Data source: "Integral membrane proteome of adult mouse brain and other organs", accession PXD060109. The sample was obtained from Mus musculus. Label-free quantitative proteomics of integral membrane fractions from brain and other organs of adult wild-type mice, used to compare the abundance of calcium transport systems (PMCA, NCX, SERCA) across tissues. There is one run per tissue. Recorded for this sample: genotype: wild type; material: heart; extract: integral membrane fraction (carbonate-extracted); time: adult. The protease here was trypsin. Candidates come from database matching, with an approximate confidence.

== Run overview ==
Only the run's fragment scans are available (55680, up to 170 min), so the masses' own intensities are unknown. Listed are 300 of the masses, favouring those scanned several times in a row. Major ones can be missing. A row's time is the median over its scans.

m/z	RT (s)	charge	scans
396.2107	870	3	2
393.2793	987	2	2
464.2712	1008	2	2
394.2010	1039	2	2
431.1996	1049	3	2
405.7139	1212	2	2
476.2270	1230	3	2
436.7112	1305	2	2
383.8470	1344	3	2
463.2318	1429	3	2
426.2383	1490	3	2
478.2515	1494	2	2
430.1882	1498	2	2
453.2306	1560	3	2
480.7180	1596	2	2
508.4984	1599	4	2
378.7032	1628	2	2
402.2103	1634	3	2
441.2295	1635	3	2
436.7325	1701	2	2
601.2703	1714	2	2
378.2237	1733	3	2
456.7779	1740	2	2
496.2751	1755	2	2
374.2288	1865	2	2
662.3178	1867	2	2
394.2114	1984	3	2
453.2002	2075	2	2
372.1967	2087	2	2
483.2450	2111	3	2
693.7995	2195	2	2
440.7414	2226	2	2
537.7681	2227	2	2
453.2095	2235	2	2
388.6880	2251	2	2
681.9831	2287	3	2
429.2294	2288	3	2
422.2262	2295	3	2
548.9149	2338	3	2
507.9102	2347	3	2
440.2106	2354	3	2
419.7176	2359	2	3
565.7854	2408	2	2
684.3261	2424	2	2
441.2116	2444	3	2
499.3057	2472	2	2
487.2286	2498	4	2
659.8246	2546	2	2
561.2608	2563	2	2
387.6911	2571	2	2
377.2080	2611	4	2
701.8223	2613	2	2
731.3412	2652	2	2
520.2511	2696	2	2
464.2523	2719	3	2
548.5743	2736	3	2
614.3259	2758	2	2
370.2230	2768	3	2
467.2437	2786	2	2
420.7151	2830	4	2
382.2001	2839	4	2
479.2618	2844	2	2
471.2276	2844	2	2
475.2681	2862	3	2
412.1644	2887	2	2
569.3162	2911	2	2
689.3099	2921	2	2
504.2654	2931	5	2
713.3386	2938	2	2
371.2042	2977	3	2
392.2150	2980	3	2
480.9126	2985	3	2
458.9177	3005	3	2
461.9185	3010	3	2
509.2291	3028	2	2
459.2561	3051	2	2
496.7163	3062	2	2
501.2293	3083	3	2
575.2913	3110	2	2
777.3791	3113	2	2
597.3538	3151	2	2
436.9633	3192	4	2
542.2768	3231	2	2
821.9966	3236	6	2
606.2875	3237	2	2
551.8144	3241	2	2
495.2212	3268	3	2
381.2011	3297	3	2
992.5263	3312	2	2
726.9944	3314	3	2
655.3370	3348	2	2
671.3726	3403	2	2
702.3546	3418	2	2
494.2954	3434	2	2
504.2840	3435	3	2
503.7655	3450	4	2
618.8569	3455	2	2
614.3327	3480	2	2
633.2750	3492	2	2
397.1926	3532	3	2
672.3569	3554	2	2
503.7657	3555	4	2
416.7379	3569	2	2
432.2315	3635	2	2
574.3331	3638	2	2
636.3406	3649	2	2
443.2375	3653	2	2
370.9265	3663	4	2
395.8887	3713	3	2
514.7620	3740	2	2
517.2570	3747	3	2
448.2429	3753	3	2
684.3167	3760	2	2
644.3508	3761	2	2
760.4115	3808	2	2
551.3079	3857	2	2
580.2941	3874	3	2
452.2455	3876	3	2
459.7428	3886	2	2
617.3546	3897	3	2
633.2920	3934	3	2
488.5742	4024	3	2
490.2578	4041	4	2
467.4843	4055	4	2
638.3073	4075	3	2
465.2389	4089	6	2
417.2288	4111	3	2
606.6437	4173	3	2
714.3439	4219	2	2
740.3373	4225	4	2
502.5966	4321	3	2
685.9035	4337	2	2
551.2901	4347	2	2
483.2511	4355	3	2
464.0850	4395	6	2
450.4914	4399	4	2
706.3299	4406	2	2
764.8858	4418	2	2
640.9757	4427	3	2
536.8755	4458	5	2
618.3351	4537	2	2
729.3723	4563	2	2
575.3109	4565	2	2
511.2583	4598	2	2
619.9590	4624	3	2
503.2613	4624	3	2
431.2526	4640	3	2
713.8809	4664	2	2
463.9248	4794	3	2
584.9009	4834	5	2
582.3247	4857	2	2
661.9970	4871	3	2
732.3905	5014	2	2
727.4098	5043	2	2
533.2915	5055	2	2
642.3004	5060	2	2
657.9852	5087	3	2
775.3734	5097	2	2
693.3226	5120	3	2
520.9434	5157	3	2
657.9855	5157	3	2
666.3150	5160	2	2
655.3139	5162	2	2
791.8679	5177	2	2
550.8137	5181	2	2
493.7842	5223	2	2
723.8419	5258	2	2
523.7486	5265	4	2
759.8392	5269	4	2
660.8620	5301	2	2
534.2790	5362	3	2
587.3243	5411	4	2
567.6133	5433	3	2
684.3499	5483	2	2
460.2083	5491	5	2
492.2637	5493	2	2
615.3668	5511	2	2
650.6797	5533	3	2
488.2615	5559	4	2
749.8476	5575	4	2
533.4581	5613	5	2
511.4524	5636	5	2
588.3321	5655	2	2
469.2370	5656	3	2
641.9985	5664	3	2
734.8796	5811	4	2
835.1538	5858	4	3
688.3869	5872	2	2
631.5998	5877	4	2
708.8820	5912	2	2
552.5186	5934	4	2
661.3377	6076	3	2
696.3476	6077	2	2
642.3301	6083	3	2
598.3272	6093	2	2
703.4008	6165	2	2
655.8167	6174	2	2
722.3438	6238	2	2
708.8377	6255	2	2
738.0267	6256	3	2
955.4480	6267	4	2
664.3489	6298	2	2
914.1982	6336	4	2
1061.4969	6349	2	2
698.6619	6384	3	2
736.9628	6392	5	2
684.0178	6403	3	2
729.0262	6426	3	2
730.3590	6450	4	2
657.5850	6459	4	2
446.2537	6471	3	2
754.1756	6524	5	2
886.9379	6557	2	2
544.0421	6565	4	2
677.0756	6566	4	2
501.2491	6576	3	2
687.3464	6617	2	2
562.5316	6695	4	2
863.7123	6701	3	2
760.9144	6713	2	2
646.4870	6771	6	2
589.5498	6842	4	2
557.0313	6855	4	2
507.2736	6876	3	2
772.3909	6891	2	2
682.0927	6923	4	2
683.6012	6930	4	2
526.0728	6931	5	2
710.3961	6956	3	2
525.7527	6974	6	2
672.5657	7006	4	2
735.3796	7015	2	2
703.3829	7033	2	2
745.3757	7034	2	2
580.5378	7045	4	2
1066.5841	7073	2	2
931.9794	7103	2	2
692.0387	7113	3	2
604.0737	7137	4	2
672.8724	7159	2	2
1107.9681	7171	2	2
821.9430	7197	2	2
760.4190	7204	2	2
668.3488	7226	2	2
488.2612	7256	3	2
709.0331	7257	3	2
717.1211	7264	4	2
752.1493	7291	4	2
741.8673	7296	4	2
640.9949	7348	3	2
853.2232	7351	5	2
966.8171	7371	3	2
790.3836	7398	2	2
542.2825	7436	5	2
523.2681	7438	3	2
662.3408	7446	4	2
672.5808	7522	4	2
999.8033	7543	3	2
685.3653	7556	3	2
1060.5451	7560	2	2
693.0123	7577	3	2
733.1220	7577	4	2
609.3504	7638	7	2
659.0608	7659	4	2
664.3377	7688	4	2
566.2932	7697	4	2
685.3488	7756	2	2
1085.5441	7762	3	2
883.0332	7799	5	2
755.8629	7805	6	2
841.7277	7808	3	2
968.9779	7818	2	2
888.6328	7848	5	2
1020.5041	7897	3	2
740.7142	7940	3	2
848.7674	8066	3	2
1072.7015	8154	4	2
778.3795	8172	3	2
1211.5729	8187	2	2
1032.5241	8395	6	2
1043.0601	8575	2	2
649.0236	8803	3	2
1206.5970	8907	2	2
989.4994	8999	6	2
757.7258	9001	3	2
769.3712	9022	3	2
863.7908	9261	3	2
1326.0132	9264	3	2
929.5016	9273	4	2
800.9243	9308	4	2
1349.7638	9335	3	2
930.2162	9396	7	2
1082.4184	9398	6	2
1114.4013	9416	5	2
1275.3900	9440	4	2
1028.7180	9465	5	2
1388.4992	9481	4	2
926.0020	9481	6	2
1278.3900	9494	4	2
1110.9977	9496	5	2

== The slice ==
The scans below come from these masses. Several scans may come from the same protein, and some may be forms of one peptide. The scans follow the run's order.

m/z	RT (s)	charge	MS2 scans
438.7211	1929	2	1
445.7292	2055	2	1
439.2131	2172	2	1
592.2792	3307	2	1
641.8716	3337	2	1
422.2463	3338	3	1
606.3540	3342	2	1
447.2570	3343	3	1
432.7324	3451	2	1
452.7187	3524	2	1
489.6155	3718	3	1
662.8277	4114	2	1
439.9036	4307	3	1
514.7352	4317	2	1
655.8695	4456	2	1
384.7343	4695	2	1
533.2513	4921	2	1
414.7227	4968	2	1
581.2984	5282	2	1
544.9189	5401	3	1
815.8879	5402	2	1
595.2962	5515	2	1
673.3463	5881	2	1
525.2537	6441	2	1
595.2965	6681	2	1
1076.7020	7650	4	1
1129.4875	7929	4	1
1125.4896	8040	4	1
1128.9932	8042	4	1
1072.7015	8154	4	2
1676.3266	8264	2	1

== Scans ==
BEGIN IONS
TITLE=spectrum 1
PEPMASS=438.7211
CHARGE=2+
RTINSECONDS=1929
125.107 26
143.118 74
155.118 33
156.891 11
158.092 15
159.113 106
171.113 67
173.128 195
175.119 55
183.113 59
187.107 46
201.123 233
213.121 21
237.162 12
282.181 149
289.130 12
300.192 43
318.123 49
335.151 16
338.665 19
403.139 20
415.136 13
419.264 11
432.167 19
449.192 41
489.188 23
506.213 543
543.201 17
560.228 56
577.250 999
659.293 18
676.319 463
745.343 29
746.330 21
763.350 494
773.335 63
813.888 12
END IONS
Annotated peaks:
m/z 175.119: y1+
m/z 335.151: y2+
m/z 449.192: y3+
m/z 506.213: y4+
m/z 577.250: y5+
m/z 289.130: y5++
m/z 676.319: y6+
m/z 338.665: y6++
m/z 763.350: y7+
m/z 201.123: b2+
m/z 300.192: b3+
m/z 158.092: y1-NH3+
m/z 318.123: y2-NH3+
m/z 432.167: y3-NH3+
m/z 489.188: y4-NH3+
m/z 560.228: y5-NH3+
m/z 659.293: y6-NH3+
m/z 745.343: y7-H2O+
m/z 746.330: y7-NH3+
m/z 183.113: b2-H2O+
m/z 282.181: b3-H2O+
m/z 173.128: a2+
m/z 143.118: VA-CO internal
m/z 159.113: SV-CO internal
m/z 171.113: VA internal
m/z 187.107: SV internal
m/z 403.139: AGNC[+57.0215] internal
Likeliest peptide: LSVAGNC[+57.0215]R, probability 99%

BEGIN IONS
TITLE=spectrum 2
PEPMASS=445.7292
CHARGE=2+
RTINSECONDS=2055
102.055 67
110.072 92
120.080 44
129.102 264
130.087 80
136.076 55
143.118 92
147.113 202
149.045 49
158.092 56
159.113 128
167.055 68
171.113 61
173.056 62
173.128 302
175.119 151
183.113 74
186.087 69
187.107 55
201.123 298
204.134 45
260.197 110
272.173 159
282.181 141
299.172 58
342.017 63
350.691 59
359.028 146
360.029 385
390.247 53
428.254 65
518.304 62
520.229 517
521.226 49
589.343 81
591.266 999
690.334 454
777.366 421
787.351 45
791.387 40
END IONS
Compared with scan 1, this peptide measures about 14.02 Da heavier. Shared peaks include scan 1's b2+ and y1+. Moved by the same mass: that scan's y4+ to 520.229, y5+ to 591.266, y6+ to 690.334, y7+ to 777.366.
Annotated peaks:
m/z 175.119: y1+
m/z 520.229: y4+
m/z 591.266: y5+
m/z 690.334: y6+
m/z 777.366: y7+
m/z 201.123: b2+
m/z 428.254: b5+
m/z 158.092: y1-NH3+
m/z 183.113: b2-H2O+
m/z 282.181: b3-H2O+
m/z 173.128: a2+
m/z 143.118: VA-CO internal
m/z 159.113: SV-CO internal
m/z 171.113: VA internal
m/z 187.107: SV internal
Likeliest peptide: LSVAGNC[+71.0371]R, probability 70%

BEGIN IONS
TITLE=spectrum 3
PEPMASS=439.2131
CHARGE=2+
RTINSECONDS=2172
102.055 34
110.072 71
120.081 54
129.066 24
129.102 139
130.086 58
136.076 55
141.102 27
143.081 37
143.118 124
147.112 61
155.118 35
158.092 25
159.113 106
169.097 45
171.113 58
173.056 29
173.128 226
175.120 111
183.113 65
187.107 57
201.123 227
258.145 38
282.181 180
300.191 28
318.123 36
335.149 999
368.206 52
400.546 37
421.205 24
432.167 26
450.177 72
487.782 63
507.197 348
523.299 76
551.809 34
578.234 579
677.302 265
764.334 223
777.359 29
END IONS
Against scan 1, the neutral mass is about 0.98 Da heavier. The peaks in common include scan 1's b2+, b3+, y1+ and y2+. Moved by the same mass: scan 1's y3+ to 450.177, y4+ to 507.197, y5+ to 578.234, y6+ to 677.302, y7+ to 764.334.
Annotated peaks:
m/z 175.120: y1+
m/z 335.149: y2+
m/z 450.177: y3+
m/z 507.197: y4+
m/z 578.234: y5+
m/z 677.302: y6+
m/z 764.334: y7+
m/z 201.123: b2+
m/z 300.191: b3+
m/z 158.092: y1-NH3+
m/z 318.123: y2-NH3+
m/z 432.167: y3-H2O+
m/z 183.113: b2-H2O+
m/z 282.181: b3-H2O+
m/z 173.128: a2+
m/z 129.066: AG internal
m/z 143.118: VA-CO internal
m/z 159.113: SV-CO internal
m/z 169.097: SV-H2O internal
m/z 171.113: VA internal
m/z 173.056: GN[+0.9840] internal
m/z 187.107: SV internal
m/z 258.145: SVA internal
Likeliest peptide: LSVAGN[+0.9840]C[+57.0215]R, probability 99%

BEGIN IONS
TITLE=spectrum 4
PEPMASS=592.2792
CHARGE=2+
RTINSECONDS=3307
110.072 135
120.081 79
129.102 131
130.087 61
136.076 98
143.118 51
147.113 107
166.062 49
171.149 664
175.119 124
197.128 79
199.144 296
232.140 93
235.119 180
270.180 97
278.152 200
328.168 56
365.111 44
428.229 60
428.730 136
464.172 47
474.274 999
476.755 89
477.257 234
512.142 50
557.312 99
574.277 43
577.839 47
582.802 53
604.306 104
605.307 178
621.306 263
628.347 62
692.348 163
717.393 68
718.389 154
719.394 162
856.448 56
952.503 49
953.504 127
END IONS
Annotated peaks:
m/z 147.113: y1+
m/z 278.152: y2+
m/z 474.274: y4+
m/z 621.306: y5+
m/z 692.348: y6+
m/z 199.144: b2+
m/z 270.180: b3+
m/z 129.102: y1-H2O+
m/z 130.087: y1-NH3+
m/z 557.312: y5-CH4SO+
m/z 628.347: y6-CH4SO+
m/z 171.149: a2+
m/z 197.128: PV internal
m/z 328.168: PVM internal
m/z 365.111: AAC[+47.9847]A internal
Likeliest peptide: VVAAC[+47.9847]AM[+15.9949]PVMK, probability 85%

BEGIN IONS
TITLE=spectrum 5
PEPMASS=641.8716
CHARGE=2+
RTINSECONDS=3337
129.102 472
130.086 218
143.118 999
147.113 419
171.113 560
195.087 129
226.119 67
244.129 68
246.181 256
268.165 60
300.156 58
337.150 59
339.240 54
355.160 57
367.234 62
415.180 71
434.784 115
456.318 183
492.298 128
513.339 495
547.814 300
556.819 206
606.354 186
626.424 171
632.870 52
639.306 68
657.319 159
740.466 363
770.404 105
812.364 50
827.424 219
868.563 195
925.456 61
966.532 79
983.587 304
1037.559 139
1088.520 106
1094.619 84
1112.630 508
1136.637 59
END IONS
Annotated peaks:
m/z 147.113: y1+
m/z 246.181: y2+
m/z 456.318: y4+
m/z 513.339: y5+
m/z 626.424: y6+
m/z 740.466: y7+
m/z 868.563: y8+
m/z 434.784: y8++
m/z 983.587: y9+
m/z 492.298: y9++
m/z 1112.630: y10+
m/z 556.819: y10++
m/z 606.354: y11++
m/z 171.113: b2+
m/z 300.156: b3+
m/z 415.180: b4+
m/z 657.319: b6+
m/z 770.404: b7+
m/z 827.424: b8+
m/z 1037.559: b10+
m/z 1136.637: b11+
m/z 129.102: y1-H2O+
m/z 130.086: y1-NH3+
m/z 1094.619: y10-H2O+
m/z 547.814: y10-H2O++
m/z 639.306: b6-H2O+
m/z 143.118: a2+
m/z 632.870: precursor-H2O++
m/z 244.129: DK internal
m/z 268.165: IGP internal
m/z 367.234: GPLV internal
Likeliest peptide: AVEDKNIGPLVK, probability 99%

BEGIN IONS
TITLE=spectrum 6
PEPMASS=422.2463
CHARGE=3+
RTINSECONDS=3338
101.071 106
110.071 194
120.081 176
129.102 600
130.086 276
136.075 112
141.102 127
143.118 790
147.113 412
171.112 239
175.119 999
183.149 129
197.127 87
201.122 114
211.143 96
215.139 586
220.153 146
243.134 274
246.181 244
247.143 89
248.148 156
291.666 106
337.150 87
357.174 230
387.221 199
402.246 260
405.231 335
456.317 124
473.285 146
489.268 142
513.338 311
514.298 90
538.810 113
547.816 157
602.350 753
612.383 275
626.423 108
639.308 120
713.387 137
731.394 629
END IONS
Compared with scan 5, the neutral mass is about 18.01 Da lighter. The peaks in common include that scan's b2+, y1+, y2+, y4+, y5+ and y6+. Shifted by that mass, divided by the ion's charge: that scan's b6+ to 639.308, y10++ to 547.816.
Annotated peaks:
m/z 147.113: y1+
m/z 246.181: y2+
m/z 456.317: y4+
m/z 513.338: y5+
m/z 626.423: y6+
m/z 547.816: y10++
m/z 171.112: b2+
m/z 639.308: b6+
m/z 129.102: y1-H2O+
m/z 130.086: y1-NH3+
m/z 538.810: y10-H2O++
m/z 143.118: a2+
Likeliest peptide: AVED[-18.0106]KNIGPLVK, probability 70%; or AVE[-18.0106]DKNIGPLVK, probability 20%

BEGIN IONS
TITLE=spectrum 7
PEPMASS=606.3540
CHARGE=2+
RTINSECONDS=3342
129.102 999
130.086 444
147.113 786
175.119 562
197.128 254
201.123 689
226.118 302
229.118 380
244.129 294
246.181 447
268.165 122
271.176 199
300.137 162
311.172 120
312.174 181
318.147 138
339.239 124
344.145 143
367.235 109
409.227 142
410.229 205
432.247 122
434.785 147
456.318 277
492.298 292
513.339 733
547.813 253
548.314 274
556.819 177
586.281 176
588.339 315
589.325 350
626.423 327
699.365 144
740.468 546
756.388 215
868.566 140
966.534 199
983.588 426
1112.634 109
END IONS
Relative to scan 5, this peptide measures about 71.04 Da lighter. The peaks in common include that scan's y6+, y7+, y8+, y8++, y9+, y9++, y10+ and y10++. Shifted by that mass: that scan's b3+ to 229.118 (b2+ here), b4+ to 344.145 (b3+ here), b6+ to 586.281 (b5+ here), b7+ to 699.365 (b6+ here), b8+ to 756.388 (b7+ here).
Annotated peaks:
m/z 147.113: y1+
m/z 246.181: y2+
m/z 456.318: y4+
m/z 513.339: y5+
m/z 626.423: y6+
m/z 740.468: y7+
m/z 868.566: y8+
m/z 434.785: y8++
m/z 983.588: y9+
m/z 492.298: y9++
m/z 1112.634: y10+
m/z 556.819: y10++
m/z 229.118: b2+
m/z 344.145: b3+
m/z 586.281: b5+
m/z 699.365: b6+
m/z 756.388: b7+
m/z 966.534: b9+
m/z 129.102: y1-H2O+
m/z 130.086: y1-NH3+
m/z 547.813: y10-H2O++
m/z 201.123: a2+
m/z 244.129: DK internal
m/z 268.165: IGP internal
m/z 367.235: GPLV internal
m/z 548.314: y10-H2O++ 13C
Likeliest peptide: VEDKNIGPLVK, probability 99%

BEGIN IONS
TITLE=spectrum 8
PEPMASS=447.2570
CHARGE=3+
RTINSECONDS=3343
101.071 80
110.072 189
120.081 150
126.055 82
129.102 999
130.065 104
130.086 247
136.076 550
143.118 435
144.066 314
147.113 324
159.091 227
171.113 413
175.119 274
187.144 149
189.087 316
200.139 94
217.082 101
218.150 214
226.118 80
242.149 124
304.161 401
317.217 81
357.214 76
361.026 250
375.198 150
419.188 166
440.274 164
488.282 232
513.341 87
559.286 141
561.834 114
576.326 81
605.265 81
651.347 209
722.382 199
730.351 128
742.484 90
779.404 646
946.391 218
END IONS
Annotated peaks:
m/z 147.113: y1+
m/z 513.341: y5+
m/z 171.113: b2+
m/z 129.102: y1-H2O+
m/z 130.086: y1-NH3+
m/z 576.326: y10-H2O++
m/z 143.118: a2+
Likeliest peptide: AVEDK[+57.0215]NIGPLVK, probability 30%

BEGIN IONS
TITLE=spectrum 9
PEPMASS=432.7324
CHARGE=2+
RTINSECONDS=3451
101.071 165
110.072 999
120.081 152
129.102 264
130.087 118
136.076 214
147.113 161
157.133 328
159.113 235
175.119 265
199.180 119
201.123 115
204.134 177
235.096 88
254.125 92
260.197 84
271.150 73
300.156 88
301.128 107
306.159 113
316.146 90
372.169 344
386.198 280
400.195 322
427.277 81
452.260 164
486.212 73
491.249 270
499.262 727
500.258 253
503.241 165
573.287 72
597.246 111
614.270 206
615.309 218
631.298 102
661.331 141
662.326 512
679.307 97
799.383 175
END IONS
Annotated peaks:
m/z 147.113: y1+
m/z 204.134: y2+
m/z 661.331: b5+
m/z 129.102: y1-H2O+
m/z 130.087: y1-NH3+
m/z 316.146: y3-NH3+
m/z 254.125: b2-H2O+
m/z 120.081: immonium F
Likeliest peptide: S[+27.9949]RFLEGK, probability 20%; or [+27.9949]-SRFLEGK, probability 15%

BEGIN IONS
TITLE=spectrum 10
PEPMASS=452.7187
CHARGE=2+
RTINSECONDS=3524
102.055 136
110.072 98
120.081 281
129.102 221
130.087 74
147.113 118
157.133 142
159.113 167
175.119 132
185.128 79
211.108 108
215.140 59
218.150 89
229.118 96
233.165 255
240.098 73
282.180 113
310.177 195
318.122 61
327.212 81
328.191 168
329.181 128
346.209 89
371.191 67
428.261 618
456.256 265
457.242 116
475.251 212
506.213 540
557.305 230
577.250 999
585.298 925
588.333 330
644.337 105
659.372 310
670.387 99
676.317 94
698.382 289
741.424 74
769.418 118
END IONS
Relative to scan 1, the neutral mass is about 28.00 Da heavier. The peaks in common include that scan's y1+, y4+, y5+ and y6+. Moved by the same mass: scan 1's b2+ to 229.118.
Annotated peaks:
m/z 175.119: y1+
m/z 506.213: y4+
m/z 577.250: y5+
m/z 676.317: y6+
m/z 229.118: b2+
m/z 318.122: y2-NH3+
m/z 211.108: b2-H2O+
m/z 310.177: b3-H2O+
Likeliest peptide: [+27.9949]-LSVAGNC[+57.0215]R, probability 75%; or LS[+27.9949]VAGNC[+57.0215]R, probability 15%

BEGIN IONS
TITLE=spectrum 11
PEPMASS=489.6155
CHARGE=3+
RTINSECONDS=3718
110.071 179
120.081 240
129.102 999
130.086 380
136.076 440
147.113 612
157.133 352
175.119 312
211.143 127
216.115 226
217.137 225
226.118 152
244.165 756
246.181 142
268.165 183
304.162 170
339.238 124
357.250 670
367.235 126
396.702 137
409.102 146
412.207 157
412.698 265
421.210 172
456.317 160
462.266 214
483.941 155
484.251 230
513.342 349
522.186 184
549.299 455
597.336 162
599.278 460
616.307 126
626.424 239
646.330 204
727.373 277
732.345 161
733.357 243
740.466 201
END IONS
Relative to scan 5, this peptide measures about 184.10 Da heavier. Shared peaks include scan 5's y1+, y2+, y4+, y5+, y6+ and y7+. Shifted by that mass: that scan's b3+ to 484.251 (b4+ here), b4+ to 599.278 (b5+ here).
Annotated peaks:
m/z 147.113: y1+
m/z 246.181: y2+
m/z 456.317: y4+
m/z 513.342: y5+
m/z 626.424: y6+
m/z 740.466: y7+
m/z 484.251: b4+
m/z 599.278: b5+
m/z 727.373: b6+
m/z 421.210: b7++
m/z 129.102: y1-H2O+
m/z 130.086: y1-NH3+
m/z 412.207: b7-H2O++
m/z 412.698: b7-NH3++
m/z 483.941: precursor-NH3+++
m/z 268.165: IGP internal
m/z 367.235: GPLV internal
Likeliest peptide: [+27.9949]-RAVEDKNIGPLVK, probability 80%

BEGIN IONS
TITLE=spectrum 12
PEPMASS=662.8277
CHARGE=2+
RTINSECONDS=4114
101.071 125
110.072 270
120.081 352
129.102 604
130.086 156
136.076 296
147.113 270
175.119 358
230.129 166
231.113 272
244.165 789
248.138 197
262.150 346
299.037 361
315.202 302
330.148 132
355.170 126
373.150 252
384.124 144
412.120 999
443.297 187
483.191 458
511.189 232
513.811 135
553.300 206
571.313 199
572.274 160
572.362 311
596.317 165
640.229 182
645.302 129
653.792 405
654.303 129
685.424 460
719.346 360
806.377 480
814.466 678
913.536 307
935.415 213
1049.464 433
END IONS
Annotated peaks:
m/z 147.113: y1+
m/z 244.165: y2+
m/z 315.202: y3+
m/z 443.297: y4+
m/z 685.424: y6+
m/z 814.466: y7+
m/z 913.536: y8+
m/z 513.811: y9++
m/z 299.037: b2+
m/z 412.120: b3+
m/z 511.189: b4+
m/z 640.229: b5+
m/z 129.102: y1-H2O+
m/z 130.086: y1-NH3+
m/z 384.124: a3+
m/z 483.191: a4+
Likeliest peptide: M[+15.9949]C[+47.9847]LVEIEKAPK, probability 90%

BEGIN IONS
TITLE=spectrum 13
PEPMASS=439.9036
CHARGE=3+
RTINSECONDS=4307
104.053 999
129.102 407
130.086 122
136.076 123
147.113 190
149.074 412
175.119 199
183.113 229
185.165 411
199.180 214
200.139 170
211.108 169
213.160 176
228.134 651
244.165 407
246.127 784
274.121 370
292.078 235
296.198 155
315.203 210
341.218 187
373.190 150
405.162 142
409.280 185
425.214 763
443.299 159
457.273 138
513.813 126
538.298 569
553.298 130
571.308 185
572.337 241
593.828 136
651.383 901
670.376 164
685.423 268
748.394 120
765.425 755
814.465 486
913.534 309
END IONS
Relative to scan 12, the neutral mass is about 6.95 Da lighter. Shared peaks include scan 12's y1+, y2+, y3+, y4+, y6+, y7+, y8+ and y9++. Moved by the same mass: scan 12's b2+ to 292.078, b3+ to 405.162.
Annotated peaks:
m/z 147.113: y1+
m/z 244.165: y2+
m/z 315.203: y3+
m/z 443.299: y4+
m/z 572.337: y5+
m/z 685.423: y6+
m/z 814.465: y7+
m/z 913.534: y8+
m/z 457.273: y8++
m/z 513.813: y9++
m/z 593.828: y10++
m/z 292.078: b2+
m/z 405.162: b3+
m/z 129.102: y1-H2O+
m/z 130.086: y1-NH3+
m/z 373.190: C[+57.0215]LV internal
m/z 104.053: immonium M
Likeliest peptide: MC[+57.0215]LVEIEKAPK, probability 99%

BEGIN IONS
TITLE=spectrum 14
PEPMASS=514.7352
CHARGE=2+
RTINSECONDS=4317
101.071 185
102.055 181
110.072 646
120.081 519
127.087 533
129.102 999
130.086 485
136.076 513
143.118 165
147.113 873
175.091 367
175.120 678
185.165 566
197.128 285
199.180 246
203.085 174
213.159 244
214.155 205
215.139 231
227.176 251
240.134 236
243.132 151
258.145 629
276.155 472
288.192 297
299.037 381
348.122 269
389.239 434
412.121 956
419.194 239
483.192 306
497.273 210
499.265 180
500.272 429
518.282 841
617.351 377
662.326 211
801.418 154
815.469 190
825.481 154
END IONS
Relative to scan 12, the neutral mass is about 296.19 Da lighter. The peaks in common include scan 12's b2+, b3+ and y1+. Moved by the same mass: that scan's y6+ to 389.239 (y3+ here), y7+ to 518.282 (y4+ here), y8+ to 617.351 (y5+ here).
Annotated peaks:
m/z 147.113: y1+
m/z 276.155: y2+
m/z 389.239: y3+
m/z 518.282: y4+
m/z 617.351: y5+
m/z 299.037: b2+
m/z 412.121: b3+
m/z 129.102: y1-H2O+
m/z 130.086: y1-NH3+
m/z 258.145: y2-H2O+
m/z 500.272: y4-H2O+
m/z 348.122: b3-CH4SO+
m/z 102.055: immonium E
Likeliest peptide: M[+15.9949]C[+47.9847]LVEIEK, probability 90%

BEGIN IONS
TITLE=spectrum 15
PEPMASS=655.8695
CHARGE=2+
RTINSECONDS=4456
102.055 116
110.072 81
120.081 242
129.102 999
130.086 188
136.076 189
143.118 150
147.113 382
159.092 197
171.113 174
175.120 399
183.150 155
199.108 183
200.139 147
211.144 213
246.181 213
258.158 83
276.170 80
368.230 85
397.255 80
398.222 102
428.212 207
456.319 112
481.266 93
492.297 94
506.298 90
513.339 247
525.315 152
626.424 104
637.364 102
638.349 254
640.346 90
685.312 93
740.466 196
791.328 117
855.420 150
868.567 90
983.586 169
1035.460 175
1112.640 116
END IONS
Against scan 5, this peptide measures about 28.00 Da heavier. The peaks in common include scan 5's y4+, y5+, y6+, y7+, y8+, y9+, y9++ and y10+. Shifted by that mass: that scan's b2+ to 199.108, b6+ to 685.312, b8+ to 855.420.
Annotated peaks:
m/z 147.113: y1+
m/z 246.181: y2+
m/z 456.319: y4+
m/z 513.339: y5+
m/z 626.424: y6+
m/z 740.466: y7+
m/z 868.567: y8+
m/z 983.586: y9+
m/z 492.297: y9++
m/z 1112.640: y10+
m/z 199.108: b2+
m/z 685.312: b6+
m/z 855.420: b8+
m/z 428.212: b8++
m/z 129.102: y1-H2O+
m/z 130.086: y1-NH3+
m/z 171.113: a2+
m/z 102.055: immonium E
Likeliest peptide: [+27.9949]-AVEDKNIGPLVK, probability 85%

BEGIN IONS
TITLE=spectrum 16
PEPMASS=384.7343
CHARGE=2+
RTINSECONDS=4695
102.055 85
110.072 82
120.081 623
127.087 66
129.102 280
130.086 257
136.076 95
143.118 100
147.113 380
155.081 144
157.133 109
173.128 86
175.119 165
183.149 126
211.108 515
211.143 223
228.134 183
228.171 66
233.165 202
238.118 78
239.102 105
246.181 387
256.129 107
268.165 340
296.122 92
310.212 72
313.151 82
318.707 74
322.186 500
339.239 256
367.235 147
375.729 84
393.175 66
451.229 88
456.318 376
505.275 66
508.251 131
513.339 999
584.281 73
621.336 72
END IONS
Against scan 15, this peptide measures about 542.27 Da lighter. The peaks in common include scan 15's y1+, y2+, y4+ and y5+. Moved by the same mass: scan 15's b8+ to 313.151 (b3+ here).
Annotated peaks:
m/z 147.113: y1+
m/z 246.181: y2+
m/z 456.318: y4+
m/z 513.339: y5+
m/z 256.129: b2+
m/z 313.151: b3+
m/z 129.102: y1-H2O+
m/z 130.086: y1-NH3+
m/z 228.171: y2-H2O+
m/z 238.118: b2-H2O+
m/z 239.102: b2-NH3+
m/z 296.122: b3-NH3+
m/z 393.175: b4-NH3+
m/z 505.275: b5-H2O+
m/z 228.134: a2+
m/z 375.729: precursor-H2O++
m/z 127.087: GP-CO internal
m/z 155.081: GP internal
m/z 183.149: PL-CO internal
m/z 211.143: PL internal
m/z 268.165: IGP internal
m/z 310.212: PLV internal
m/z 367.235: GPLV internal
Likeliest peptide: [+27.9949]-NIGPLVK, probability 75%

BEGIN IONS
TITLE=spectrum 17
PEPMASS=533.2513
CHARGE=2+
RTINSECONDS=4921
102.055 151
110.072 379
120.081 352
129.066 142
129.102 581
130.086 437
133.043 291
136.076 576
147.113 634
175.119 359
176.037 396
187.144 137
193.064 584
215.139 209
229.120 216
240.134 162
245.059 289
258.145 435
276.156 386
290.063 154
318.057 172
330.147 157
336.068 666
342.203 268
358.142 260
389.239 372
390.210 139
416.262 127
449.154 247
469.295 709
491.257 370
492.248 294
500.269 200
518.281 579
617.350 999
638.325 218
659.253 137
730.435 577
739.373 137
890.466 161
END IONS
Against scan 14, the neutral mass is about 37.03 Da heavier. Recurring here: that scan's y1+, y2+, y3+, y4+ and y5+. Moved by the same mass: that scan's b2+ to 336.068, b3+ to 449.154.
Annotated peaks:
m/z 147.113: y1+
m/z 276.156: y2+
m/z 389.239: y3+
m/z 518.281: y4+
m/z 617.350: y5+
m/z 730.435: y6+
m/z 890.466: y7+
m/z 176.037: b1+
m/z 336.068: b2+
m/z 449.154: b3+
m/z 129.102: y1-H2O+
m/z 130.086: y1-NH3+
m/z 258.145: y2-H2O+
m/z 500.269: y4-H2O+
m/z 318.057: b2-H2O+
m/z 659.253: b5-H2O+
m/z 229.120: VE internal
m/z 342.203: LVE internal
m/z 102.055: immonium E
m/z 133.043: immonium C(cam)
Likeliest peptide: [+27.9949]-M[+15.9949]C[+57.0215]LVEIEK, probability 90%

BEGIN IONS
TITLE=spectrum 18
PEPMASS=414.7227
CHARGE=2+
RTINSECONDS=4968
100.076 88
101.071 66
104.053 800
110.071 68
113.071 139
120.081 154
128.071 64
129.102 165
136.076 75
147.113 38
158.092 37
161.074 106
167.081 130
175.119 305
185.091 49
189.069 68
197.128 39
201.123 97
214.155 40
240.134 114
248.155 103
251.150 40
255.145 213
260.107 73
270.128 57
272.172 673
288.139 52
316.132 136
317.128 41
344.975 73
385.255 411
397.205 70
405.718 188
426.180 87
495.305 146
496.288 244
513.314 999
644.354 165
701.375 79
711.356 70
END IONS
Annotated peaks:
m/z 175.119: y1+
m/z 272.172: y2+
m/z 385.255: y3+
m/z 513.314: y4+
m/z 644.354: y5+
m/z 701.375: y6+
m/z 128.071: b1+
m/z 185.091: b2+
m/z 316.132: b3+
m/z 158.092: y1-NH3+
m/z 255.145: y2-NH3+
m/z 495.305: y4-H2O+
m/z 496.288: y4-NH3+
m/z 167.081: b2-H2O+
m/z 426.180: b4-H2O+
m/z 100.076: a1+
m/z 288.139: a3+
m/z 405.718: precursor-H2O++
m/z 161.074: GM-CO internal
m/z 189.069: GM internal
m/z 260.107: MQ internal
m/z 317.128: GMQ internal
m/z 101.071: immonium Q
m/z 104.053: immonium M
Likeliest peptide: [+27.9949]-VGMQIPR, probability 90%

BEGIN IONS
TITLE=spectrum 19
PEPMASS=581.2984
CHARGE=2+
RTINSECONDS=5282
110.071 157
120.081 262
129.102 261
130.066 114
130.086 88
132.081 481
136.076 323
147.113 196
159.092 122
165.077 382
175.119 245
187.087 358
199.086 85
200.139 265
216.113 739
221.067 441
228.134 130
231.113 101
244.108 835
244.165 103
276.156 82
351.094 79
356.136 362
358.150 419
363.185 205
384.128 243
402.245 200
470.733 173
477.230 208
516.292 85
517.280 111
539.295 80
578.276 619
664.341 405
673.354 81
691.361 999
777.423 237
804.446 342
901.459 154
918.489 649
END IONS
Annotated peaks:
m/z 147.113: y1+
m/z 276.156: y2+
m/z 363.185: y3+
m/z 477.230: y4+
m/z 578.276: y5+
m/z 691.361: y6+
m/z 804.446: y7+
m/z 918.489: y8+
m/z 244.108: b2+
m/z 358.150: b3+
m/z 129.102: y1-H2O+
m/z 130.086: y1-NH3+
m/z 673.354: y6-H2O+
m/z 901.459: y8-NH3+
m/z 216.113: a2+
m/z 200.139: NI-CO internal
m/z 228.134: NI internal
m/z 159.092: immonium W
Likeliest peptide: GWNILTNSEK, probability 99%

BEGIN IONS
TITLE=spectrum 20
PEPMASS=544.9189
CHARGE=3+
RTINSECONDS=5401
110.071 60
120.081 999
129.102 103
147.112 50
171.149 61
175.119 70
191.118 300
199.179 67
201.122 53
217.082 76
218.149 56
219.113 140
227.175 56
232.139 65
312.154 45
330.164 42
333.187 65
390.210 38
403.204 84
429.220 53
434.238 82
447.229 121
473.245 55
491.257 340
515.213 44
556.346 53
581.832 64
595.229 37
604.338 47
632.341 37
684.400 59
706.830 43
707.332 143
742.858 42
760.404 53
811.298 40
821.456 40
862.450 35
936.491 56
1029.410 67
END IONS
Annotated peaks:
m/z 175.119: y1+
m/z 232.139: y2+
m/z 333.187: y3+
m/z 434.238: y4+
m/z 491.257: y5+
m/z 604.338: y6+
m/z 219.113: b2+
m/z 1029.410: b10+
m/z 473.245: y5-H2O+
m/z 191.118: a2+
m/z 120.081: immonium F
Likeliest peptide: FASEIAGVDDLGTTGR, carrying an aluminium ion in place of three protons (+23.958 Da) at an undetermined site, probability 40%

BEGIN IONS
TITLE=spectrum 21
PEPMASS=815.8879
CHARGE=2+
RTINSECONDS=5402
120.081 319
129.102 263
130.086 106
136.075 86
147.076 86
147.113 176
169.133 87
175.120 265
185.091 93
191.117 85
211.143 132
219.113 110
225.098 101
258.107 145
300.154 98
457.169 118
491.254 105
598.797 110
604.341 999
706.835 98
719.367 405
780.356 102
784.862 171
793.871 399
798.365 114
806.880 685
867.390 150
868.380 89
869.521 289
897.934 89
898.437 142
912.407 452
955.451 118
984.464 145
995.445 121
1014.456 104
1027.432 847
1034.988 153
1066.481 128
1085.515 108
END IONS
Annotated peaks:
m/z 175.120: y1+
m/z 491.254: y5+
m/z 604.341: y6+
m/z 719.367: y7+
m/z 706.835: y14++
m/z 219.113: b2+
m/z 457.169: b4+
m/z 912.407: b9+
m/z 1027.432: b10+
m/z 191.117: a2+
m/z 806.880: precursor-H2O++
m/z 120.081: immonium F
Likeliest peptide: FASEIAGVDDLGTTGR with a sodium ion in place of a proton (+21.982 Da); the site is not settled, probability 40%

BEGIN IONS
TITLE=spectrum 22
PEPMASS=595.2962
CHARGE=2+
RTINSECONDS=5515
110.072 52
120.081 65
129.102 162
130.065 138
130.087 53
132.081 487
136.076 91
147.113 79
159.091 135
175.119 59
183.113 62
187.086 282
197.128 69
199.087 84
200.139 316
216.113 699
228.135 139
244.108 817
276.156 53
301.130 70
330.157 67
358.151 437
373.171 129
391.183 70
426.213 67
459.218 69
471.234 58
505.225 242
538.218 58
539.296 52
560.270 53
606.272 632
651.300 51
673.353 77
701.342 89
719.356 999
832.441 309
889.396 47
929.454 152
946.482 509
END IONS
Compared with scan 19, this peptide measures about 28.00 Da heavier. Recurring here: scan 19's b2+, b3+, y1+ and y2+. Moved by the same mass: that scan's y3+ to 391.183, y4+ to 505.225, y5+ to 606.272, y6+ to 719.356, y7+ to 832.441.
Annotated peaks:
m/z 147.113: y1+
m/z 276.156: y2+
m/z 391.183: y3+
m/z 505.225: y4+
m/z 606.272: y5+
m/z 719.356: y6+
m/z 832.441: y7+
m/z 946.482: y8+
m/z 244.108: b2+
m/z 358.151: b3+
m/z 471.234: b4+
m/z 129.102: y1-H2O+
m/z 130.087: y1-NH3+
m/z 373.171: y3-H2O+
m/z 701.342: y6-H2O+
m/z 929.454: y8-NH3+
m/z 216.113: a2+
m/z 330.157: a3+
m/z 200.139: NI-CO internal
m/z 228.135: NI internal
m/z 301.130: WN internal
m/z 159.091: immonium W
Likeliest peptide: GWNILTNS[+27.9949]EK, probability 90%

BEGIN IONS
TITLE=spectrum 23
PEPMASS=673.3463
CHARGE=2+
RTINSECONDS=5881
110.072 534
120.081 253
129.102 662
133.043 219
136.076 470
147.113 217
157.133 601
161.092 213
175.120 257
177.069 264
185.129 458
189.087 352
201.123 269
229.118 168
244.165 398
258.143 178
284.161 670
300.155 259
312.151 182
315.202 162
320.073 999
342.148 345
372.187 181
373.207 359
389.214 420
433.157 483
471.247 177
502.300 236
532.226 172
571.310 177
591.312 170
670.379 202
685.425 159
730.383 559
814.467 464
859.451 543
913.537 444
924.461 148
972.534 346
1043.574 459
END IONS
Relative to scan 13, the neutral mass is about 27.99 Da heavier. Recurring here: scan 13's y1+, y2+, y3+, y6+, y7+ and y8+. Moved by the same mass: scan 13's b2+ to 320.073, b3+ to 433.157.
Annotated peaks:
m/z 147.113: y1+
m/z 244.165: y2+
m/z 315.202: y3+
m/z 685.425: y6+
m/z 814.467: y7+
m/z 913.537: y8+
m/z 320.073: b2+
m/z 433.157: b3+
m/z 532.226: b4+
m/z 129.102: y1-H2O+
m/z 471.247: VEIE internal
m/z 133.043: immonium C(cam)
Likeliest peptide: [+27.9949]-MC[+57.0215]LVEIEKAPK, probability 85%

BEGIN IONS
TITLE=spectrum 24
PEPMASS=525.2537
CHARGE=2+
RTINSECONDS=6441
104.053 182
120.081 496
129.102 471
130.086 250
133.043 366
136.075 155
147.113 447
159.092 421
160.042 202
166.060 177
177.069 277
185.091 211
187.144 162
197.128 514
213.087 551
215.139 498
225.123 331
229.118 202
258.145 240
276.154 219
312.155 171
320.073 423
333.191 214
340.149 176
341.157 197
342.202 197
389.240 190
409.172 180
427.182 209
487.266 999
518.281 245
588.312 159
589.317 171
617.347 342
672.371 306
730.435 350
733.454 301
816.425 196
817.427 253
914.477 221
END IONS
Against scan 17, this peptide measures about 16.00 Da lighter. Recurring here: scan 17's y1+, y2+, y3+, y4+, y5+ and y6+. Shifted by that mass: scan 17's b1+ to 160.042, b2+ to 320.073.
Annotated peaks:
m/z 147.113: y1+
m/z 276.154: y2+
m/z 389.240: y3+
m/z 518.281: y4+
m/z 617.347: y5+
m/z 730.435: y6+
m/z 160.042: b1+
m/z 320.073: b2+
m/z 129.102: y1-H2O+
m/z 130.086: y1-NH3+
m/z 258.145: y2-H2O+
m/z 342.202: LVE internal
m/z 104.053: immonium M
m/z 133.043: immonium C(cam)
Likeliest peptide: [+27.9949]-MC[+57.0215]LVEIEK, probability 90%

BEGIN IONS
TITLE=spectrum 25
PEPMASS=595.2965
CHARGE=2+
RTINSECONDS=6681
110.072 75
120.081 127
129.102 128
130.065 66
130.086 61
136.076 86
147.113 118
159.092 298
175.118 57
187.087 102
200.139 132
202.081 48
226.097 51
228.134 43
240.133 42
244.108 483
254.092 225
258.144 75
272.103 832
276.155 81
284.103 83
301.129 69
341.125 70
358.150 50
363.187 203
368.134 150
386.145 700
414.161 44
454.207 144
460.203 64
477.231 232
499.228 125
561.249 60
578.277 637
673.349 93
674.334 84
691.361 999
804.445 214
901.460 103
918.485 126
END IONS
Compared with scan 19, this peptide measures about 28.00 Da heavier. The peaks in common include that scan's y1+, y2+, y3+, y4+, y5+, y6+, y7+ and y8+. Moved by the same mass: scan 19's b2+ to 272.103, b3+ to 386.145.
Annotated peaks:
m/z 147.113: y1+
m/z 276.155: y2+
m/z 363.187: y3+
m/z 477.231: y4+
m/z 578.277: y5+
m/z 691.361: y6+
m/z 804.445: y7+
m/z 918.485: y8+
m/z 272.103: b2+
m/z 386.145: b3+
m/z 499.228: b4+
m/z 129.102: y1-H2O+
m/z 130.086: y1-NH3+
m/z 258.144: y2-H2O+
m/z 460.203: y4-NH3+
m/z 561.249: y5-NH3+
m/z 673.349: y6-H2O+
m/z 674.334: y6-NH3+
m/z 901.460: y8-NH3+
m/z 254.092: b2-H2O+
m/z 368.134: b3-H2O+
m/z 244.108: a2+
m/z 358.150: a3+
m/z 200.139: NI-CO internal
m/z 202.081: NS internal
m/z 228.134: NI internal
m/z 301.129: WN internal
m/z 159.092: immonium W
Likeliest peptide: [+27.9949]-GWNILTNSEK, probability 85%

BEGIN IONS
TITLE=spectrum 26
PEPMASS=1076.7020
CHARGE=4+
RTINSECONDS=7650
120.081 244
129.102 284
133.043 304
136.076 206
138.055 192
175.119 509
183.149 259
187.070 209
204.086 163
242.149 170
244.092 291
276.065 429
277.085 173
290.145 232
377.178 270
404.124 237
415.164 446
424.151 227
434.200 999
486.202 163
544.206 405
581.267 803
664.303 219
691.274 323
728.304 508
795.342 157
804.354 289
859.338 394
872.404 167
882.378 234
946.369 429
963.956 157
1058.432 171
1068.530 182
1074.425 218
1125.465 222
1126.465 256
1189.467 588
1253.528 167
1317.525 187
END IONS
Annotated peaks:
m/z 175.119: y1+
m/z 290.145: y2+
m/z 377.178: y3+
m/z 434.200: y4+
m/z 581.267: y5+
m/z 728.304: y6+
m/z 859.338: y7+
m/z 946.369: y8+
m/z 1074.425: y9+
m/z 1189.467: y10+
m/z 1317.525: y11+
m/z 187.070: b2+
m/z 664.303: y6-CH4SO+
m/z 795.342: y7-CH4SO+
m/z 882.378: y8-CH4SO+
m/z 1125.465: y10-CH4SO+
m/z 1253.528: y11-CH4SO+
m/z 415.164: b4-H2O+
m/z 544.206: b5-H2O+
m/z 691.274: b6-H2O+
m/z 804.354: b7-H2O+
m/z 242.149: LQ internal
m/z 244.092: DQ internal
m/z 276.065: DC[+57.0215] internal
m/z 277.085: M[+15.9949]E internal
m/z 404.124: C[+57.0215]DQ internal
m/z 424.151: M[+15.9949]EF internal
m/z 486.202: PLDC[+57.0215] internal
m/z 120.081: immonium F
m/z 133.043: immonium C(cam)
m/z 1126.465: y10-CH4SO+ 13C
Likeliest peptide: EGVM[+15.9949]EFLLANHPLDC[+57.0215]PIC[+57.0215]DQGGEC[+57.0215]DLQDQSMM[+15.9949]FGSDR, probability 85%

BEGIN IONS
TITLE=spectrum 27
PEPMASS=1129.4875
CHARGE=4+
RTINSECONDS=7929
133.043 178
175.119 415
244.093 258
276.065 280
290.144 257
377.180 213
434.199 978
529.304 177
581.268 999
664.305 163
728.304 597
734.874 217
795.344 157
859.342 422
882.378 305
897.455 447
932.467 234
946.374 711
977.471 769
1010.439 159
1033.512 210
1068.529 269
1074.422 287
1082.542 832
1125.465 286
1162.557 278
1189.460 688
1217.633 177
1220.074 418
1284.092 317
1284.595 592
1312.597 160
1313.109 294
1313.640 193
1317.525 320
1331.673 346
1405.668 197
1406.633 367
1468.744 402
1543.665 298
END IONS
Against scan 26, this peptide measures about 211.14 Da heavier. Recurring here: that scan's y4+, y5+, y6+, y7+, y8+, y9+, y10+ and y11+.
Annotated peaks:
m/z 175.119: y1+
m/z 290.144: y2+
m/z 377.180: y3+
m/z 434.199: y4+
m/z 581.268: y5+
m/z 728.304: y6+
m/z 859.342: y7+
m/z 946.374: y8+
m/z 1074.422: y9+
m/z 1189.460: y10+
m/z 1317.525: y11+
m/z 1033.512: b9+
m/z 1217.633: b11+
m/z 1331.673: b12+
m/z 1468.744: b13+
m/z 734.874: b13++
m/z 897.455: b16++
m/z 977.471: b17++
m/z 1082.542: b19++
m/z 1162.557: b20++
m/z 1220.074: b21++
m/z 1284.092: b22++
m/z 1312.597: b23++
m/z 664.305: y6-CH4SO+
m/z 795.344: y7-CH4SO+
m/z 882.378: y8-CH4SO+
m/z 1010.439: y9-CH4SO+
m/z 1125.465: y10-CH4SO+
m/z 244.093: DQ internal
m/z 276.065: DC[+57.0215] internal
m/z 133.043: immonium C(cam)
m/z 1284.595: b22++ 13C
m/z 1313.109: b23++ 13C
Likeliest peptide: AREGVMEFLLANHPLDC[+57.0215]PIC[+57.0215]DQGGEC[+57.0215]DLQDQSMM[+15.9949]FGSDR, probability 95%

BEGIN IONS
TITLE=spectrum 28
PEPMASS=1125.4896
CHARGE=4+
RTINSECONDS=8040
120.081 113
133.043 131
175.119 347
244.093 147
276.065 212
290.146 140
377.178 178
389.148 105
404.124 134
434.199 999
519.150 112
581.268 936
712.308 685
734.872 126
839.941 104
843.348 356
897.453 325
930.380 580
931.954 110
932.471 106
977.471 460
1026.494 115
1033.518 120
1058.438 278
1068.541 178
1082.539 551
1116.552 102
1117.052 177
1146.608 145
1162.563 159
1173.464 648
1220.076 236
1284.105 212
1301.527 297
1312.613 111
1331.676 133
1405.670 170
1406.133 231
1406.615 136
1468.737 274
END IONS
Compared with scan 27, this peptide measures about 15.99 Da lighter. Shared peaks include that scan's b21++, b22++, b23++, y1+, y2+, y3+, y4+ and y5+. Shifted by that mass: that scan's y6+ to 712.308, y7+ to 843.348, y8+ to 930.380, y9+ to 1058.438, y10+ to 1173.464.
Annotated peaks:
m/z 175.119: y1+
m/z 290.146: y2+
m/z 377.178: y3+
m/z 434.199: y4+
m/z 581.268: y5+
m/z 712.308: y6+
m/z 843.348: y7+
m/z 930.380: y8+
m/z 1058.438: y9+
m/z 1173.464: y10+
m/z 1301.527: y11+
m/z 1033.518: b9+
m/z 1146.608: b10+
m/z 1331.676: b12+
m/z 1468.737: b13+
m/z 734.872: b13++
m/z 839.941: b15++
m/z 897.453: b16++
m/z 977.471: b17++
m/z 1082.539: b19++
m/z 1162.563: b20++
m/z 1220.076: b21++
m/z 1284.105: b22++
m/z 1312.613: b23++
m/z 244.093: DQ internal
m/z 276.065: DC[+57.0215] internal
m/z 389.148: LDC[+57.0215] internal
m/z 404.124: C[+57.0215]DQ internal
m/z 120.081: immonium F
m/z 133.043: immonium C(cam)
Likeliest peptide: AREGVMEFLLANHPLDC[+57.0215]PIC[+57.0215]DQGGEC[+57.0215]DLQDQSMMFGSDR, probability 99%

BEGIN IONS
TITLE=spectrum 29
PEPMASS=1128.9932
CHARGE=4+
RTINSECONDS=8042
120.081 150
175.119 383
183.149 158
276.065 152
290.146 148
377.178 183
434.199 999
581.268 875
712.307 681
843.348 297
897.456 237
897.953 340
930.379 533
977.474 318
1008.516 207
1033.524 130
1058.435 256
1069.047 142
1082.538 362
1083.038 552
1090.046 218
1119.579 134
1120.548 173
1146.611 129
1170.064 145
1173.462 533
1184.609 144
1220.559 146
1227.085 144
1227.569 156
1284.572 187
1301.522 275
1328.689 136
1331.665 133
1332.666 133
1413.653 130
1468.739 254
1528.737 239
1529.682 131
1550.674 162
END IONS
Relative to scan 28, the neutral mass is about 14.01 Da heavier. Shared peaks include scan 28's y4+, y5+, y6+, y7+, y8+, y9+, y10+ and y11+. Shifted by that mass, divided by the ion's charge: scan 28's b21++ to 1227.085.
Annotated peaks:
m/z 175.119: y1+
m/z 290.146: y2+
m/z 377.178: y3+
m/z 434.199: y4+
m/z 581.268: y5+
m/z 712.307: y6+
m/z 843.348: y7+
m/z 930.379: y8+
m/z 1058.435: y9+
m/z 1173.462: y10+
m/z 1301.522: y11+
m/z 1033.524: b9+
m/z 1146.611: b10+
m/z 1331.665: b12+
m/z 1468.739: b13+
m/z 897.456: b16++
m/z 977.474: b17++
m/z 1082.538: b19++
m/z 1227.085: b21++
m/z 276.065: DC[+57.0215] internal
m/z 120.081: immonium F
m/z 897.953: b16++ 13C
m/z 1083.038: b19++ 13C
m/z 1332.666: b12+ 13C
Likeliest peptide: AREGVMEFLLANHPLDC[+57.0215]PIC[+71.0371]DQGGEC[+57.0215]DLQDQSMMFGSDR, probability 70%

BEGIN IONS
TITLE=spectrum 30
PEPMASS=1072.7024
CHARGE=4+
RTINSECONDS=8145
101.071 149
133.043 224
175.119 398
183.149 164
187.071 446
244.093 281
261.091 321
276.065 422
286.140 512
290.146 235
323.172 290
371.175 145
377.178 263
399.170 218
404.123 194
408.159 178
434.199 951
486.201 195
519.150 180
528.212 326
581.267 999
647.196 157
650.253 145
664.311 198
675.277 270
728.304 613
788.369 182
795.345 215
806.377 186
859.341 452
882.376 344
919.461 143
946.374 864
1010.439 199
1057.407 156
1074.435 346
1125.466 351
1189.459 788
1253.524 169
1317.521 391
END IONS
Relative to scan 26, this peptide measures about 16.00 Da lighter. The peaks in common include scan 26's y4+, y5+, y6+, y7+, y8+, y9+, y10+ and y11+.
Annotated peaks:
m/z 175.119: y1+
m/z 290.146: y2+
m/z 377.178: y3+
m/z 434.199: y4+
m/z 581.267: y5+
m/z 728.304: y6+
m/z 859.341: y7+
m/z 946.374: y8+
m/z 1074.435: y9+
m/z 1189.459: y10+
m/z 1317.521: y11+
m/z 187.071: b2+
m/z 286.140: b3+
m/z 806.377: b7+
m/z 919.461: b8+
m/z 795.345: y7-CH4SO+
m/z 882.376: y8-CH4SO+
m/z 1010.439: y9-CH4SO+
m/z 1057.407: y9-NH3+
m/z 1125.466: y10-CH4SO+
m/z 1253.524: y11-CH4SO+
m/z 650.253: y11-H2O++
m/z 399.170: b4-H2O+
m/z 528.212: b5-H2O+
m/z 675.277: b6-H2O+
m/z 788.369: b7-H2O+
m/z 244.093: DQ internal
m/z 261.091: ME internal
m/z 276.065: DC[+57.0215] internal
m/z 371.175: C[+57.0215]PI internal
m/z 404.123: C[+57.0215]DQ internal
m/z 408.159: MEF internal
m/z 486.201: PLDC[+57.0215] internal
m/z 101.071: immonium Q
m/z 133.043: immonium C(cam)
Likeliest peptide: EGVMEFLLANHPLDC[+57.0215]PIC[+57.0215]DQGGEC[+57.0215]DLQDQSMM[+15.9949]FGSDR, probability 90%

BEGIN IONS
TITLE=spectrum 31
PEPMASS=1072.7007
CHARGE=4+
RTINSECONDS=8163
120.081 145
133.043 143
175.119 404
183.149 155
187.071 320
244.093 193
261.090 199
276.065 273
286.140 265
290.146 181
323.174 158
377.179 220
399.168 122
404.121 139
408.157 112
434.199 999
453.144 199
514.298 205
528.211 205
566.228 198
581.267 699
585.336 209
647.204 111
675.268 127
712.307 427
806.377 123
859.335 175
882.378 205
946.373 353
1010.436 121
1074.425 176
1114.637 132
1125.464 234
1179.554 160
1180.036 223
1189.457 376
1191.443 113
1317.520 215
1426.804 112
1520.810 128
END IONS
The same precursor as scan 30 and at about the same time. A modification may sit on another residue here, which would move the fragments between the two sites. Recurring here: scan 30's y3+, y4+, y5+, y7+, y8+, y9+, y10+ and y11+.
Annotated peaks:
m/z 175.119: y1+
m/z 290.146: y2+
m/z 377.179: y3+
m/z 434.199: y4+
m/z 581.267: y5+
m/z 712.307: y6+
m/z 859.335: y7+
m/z 946.373: y8+
m/z 1074.425: y9+
m/z 1189.457: y10+
m/z 1317.520: y11+
m/z 187.071: b2+
m/z 286.140: b3+
m/z 806.377: b7+
m/z 882.378: y8-CH4SO+
m/z 1010.436: y9-CH4SO+
m/z 1125.464: y10-CH4SO+
m/z 399.168: b4-H2O+
m/z 528.211: b5-H2O+
m/z 244.093: DQ internal
m/z 261.090: ME internal
m/z 276.065: DC[+57.0215] internal
m/z 404.121: C[+57.0215]DQ internal
m/z 408.157: MEF internal
m/z 120.081: immonium F
m/z 133.043: immonium C(cam)
Likeliest peptide: EGVMEFLLANHPLDC[+57.0215]PIC[+57.0215]DQGGEC[+57.0215]DLQDQSM[+15.9949]MFGSDR, probability 85%

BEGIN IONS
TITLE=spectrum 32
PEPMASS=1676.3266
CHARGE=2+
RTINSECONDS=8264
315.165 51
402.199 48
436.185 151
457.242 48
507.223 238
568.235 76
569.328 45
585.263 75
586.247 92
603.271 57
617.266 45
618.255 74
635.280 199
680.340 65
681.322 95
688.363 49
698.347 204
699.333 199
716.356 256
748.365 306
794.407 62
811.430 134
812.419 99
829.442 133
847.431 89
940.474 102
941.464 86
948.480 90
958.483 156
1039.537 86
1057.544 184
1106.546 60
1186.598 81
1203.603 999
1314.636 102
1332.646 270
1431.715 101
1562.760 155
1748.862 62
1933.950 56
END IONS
Annotated peaks:
m/z 436.185: y3+
m/z 507.223: y4+
m/z 635.280: y5+
m/z 748.365: y6+
m/z 847.431: y7+
m/z 948.480: y8+
m/z 1106.546: y10+
m/z 1203.603: y11+
m/z 1332.646: y12+
m/z 1431.715: y13+
m/z 1562.760: y14+
m/z 1748.862: y16+
m/z 1933.950: y18+
m/z 402.199: b5+
m/z 603.271: b7+
m/z 716.356: b8+
m/z 829.442: b9+
m/z 958.483: b10+
m/z 1057.544: b11+
m/z 617.266: y5-H2O+
m/z 618.255: y5-NH3+
m/z 1314.636: y12-H2O+
m/z 585.263: b7-H2O+
m/z 586.247: b7-NH3+
m/z 698.347: b8-H2O+
m/z 699.333: b8-NH3+
m/z 811.430: b9-H2O+
m/z 812.419: b9-NH3+
m/z 940.474: b10-H2O+
m/z 941.464: b10-NH3+
m/z 1039.537: b11-H2O+
m/z 1186.598: b12-H2O+
m/z 688.363: a8+
m/z 315.165: SNL internal
m/z 569.328: PGTTVL internal
Likeliest peptide: TGTAASNLIEVFVDGQSVMVEPGTTVLQAC[+57.0215]EK, probability 99%

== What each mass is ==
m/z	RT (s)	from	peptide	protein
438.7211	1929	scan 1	LSVAGNC[+57.0215]R	Ndufs1
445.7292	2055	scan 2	LSVAGNC[+71.0371]R (uncertain)	Ndufs1, if the peptide is right
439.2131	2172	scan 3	LSVAGN[+0.9840]C[+57.0215]R	Ndufs1
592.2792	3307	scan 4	VVAAC[+47.9847]AM[+15.9949]PVMK	Ndufs1
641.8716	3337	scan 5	AVEDKNIGPLVK	Ndufs1
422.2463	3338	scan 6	AVED[-18.0106]KNIGPLVK (site uncertain)	Ndufs1
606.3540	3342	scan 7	VEDKNIGPLVK	Ndufs1
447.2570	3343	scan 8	AVEDK[+57.0215]NIGPLVK (only a guess)	Ndufs1, if the peptide is right
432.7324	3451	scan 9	S[+27.9949]RFLEGK (only a guess)	Ndufs1, if the peptide is right
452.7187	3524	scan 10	[+27.9949]-LSVAGNC[+57.0215]R (site uncertain)	Ndufs1
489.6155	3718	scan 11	[+27.9949]-RAVEDKNIGPLVK (uncertain)	Ndufs1, if the peptide is right
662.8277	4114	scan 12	M[+15.9949]C[+47.9847]LVEIEKAPK	Ndufs1
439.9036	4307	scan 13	MC[+57.0215]LVEIEKAPK	Ndufs1
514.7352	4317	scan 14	M[+15.9949]C[+47.9847]LVEIEK	Ndufs1
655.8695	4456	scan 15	[+27.9949]-AVEDKNIGPLVK	Ndufs1
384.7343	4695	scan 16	[+27.9949]-NIGPLVK (uncertain)	Ndufs1, if the peptide is right
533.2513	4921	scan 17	[+27.9949]-M[+15.9949]C[+57.0215]LVEIEK	Ndufs1
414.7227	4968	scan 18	[+27.9949]-VGMQIPR	Ndufs1
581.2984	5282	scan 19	GWNILTNSEK	Ndufs1
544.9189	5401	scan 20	FASEIAGVDDLGTTGR, carrying an aluminium ion in place of three protons (+23.958 Da) at an undetermined site (only a guess)	Ndufs1, if the peptide is right
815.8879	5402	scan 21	FASEIAGVDDLGTTGR and a sodium ion in place of a proton (+21.982 Da), position not fixed by the fragments (only a guess)	Ndufs1, if the peptide is right
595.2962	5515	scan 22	GWNILTNS[+27.9949]EK	Ndufs1
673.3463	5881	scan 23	[+27.9949]-MC[+57.0215]LVEIEKAPK	Ndufs1
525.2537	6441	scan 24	[+27.9949]-MC[+57.0215]LVEIEK	Ndufs1
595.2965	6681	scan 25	[+27.9949]-GWNILTNSEK	Ndufs1
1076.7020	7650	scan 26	EGVM[+15.9949]EFLLANHPLDC[+57.0215]PIC[+57.0215]DQGGEC[+57.0215]DLQDQSMM[+15.9949]FGSDR	Ndufs1
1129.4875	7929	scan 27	AREGVMEFLLANHPLDC[+57.0215]PIC[+57.0215]DQGGEC[+57.0215]DLQDQSMM[+15.9949]FGSDR	Ndufs1
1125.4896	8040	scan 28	AREGVMEFLLANHPLDC[+57.0215]PIC[+57.0215]DQGGEC[+57.0215]DLQDQSMMFGSDR	Ndufs1
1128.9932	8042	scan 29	AREGVMEFLLANHPLDC[+57.0215]PIC[+71.0371]DQGGEC[+57.0215]DLQDQSMMFGSDR (uncertain)	Ndufs1, if the peptide is right
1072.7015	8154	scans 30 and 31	EGVMEFLLANHPLDC[+57.0215]PIC[+57.0215]DQGGEC[+57.0215]DLQDQSMM[+15.9949]FGSDR	Ndufs1
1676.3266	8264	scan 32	TGTAASNLIEVFVDGQSVMVEPGTTVLQAC[+57.0215]EK	Ndufs1

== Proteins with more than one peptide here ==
- Scans 1, 3, 4, 5, 6, 7, 10, 12, 13, 14, 15, 17, 18, 19, 22, 23, 24, 25, 26, 27, 28, 30, 31 and 32: 11 peptides of NADH-ubiquinone oxidoreductase 75 kDa subunit, mitochondrial (Ndufs1, Q91VD9). These scans cover residues 24-62, 69-108, 112-150 and 159-170 of its 727 residues. Scans 2, 8, 9, 11, 16, 20, 21 and 29 may belong here too.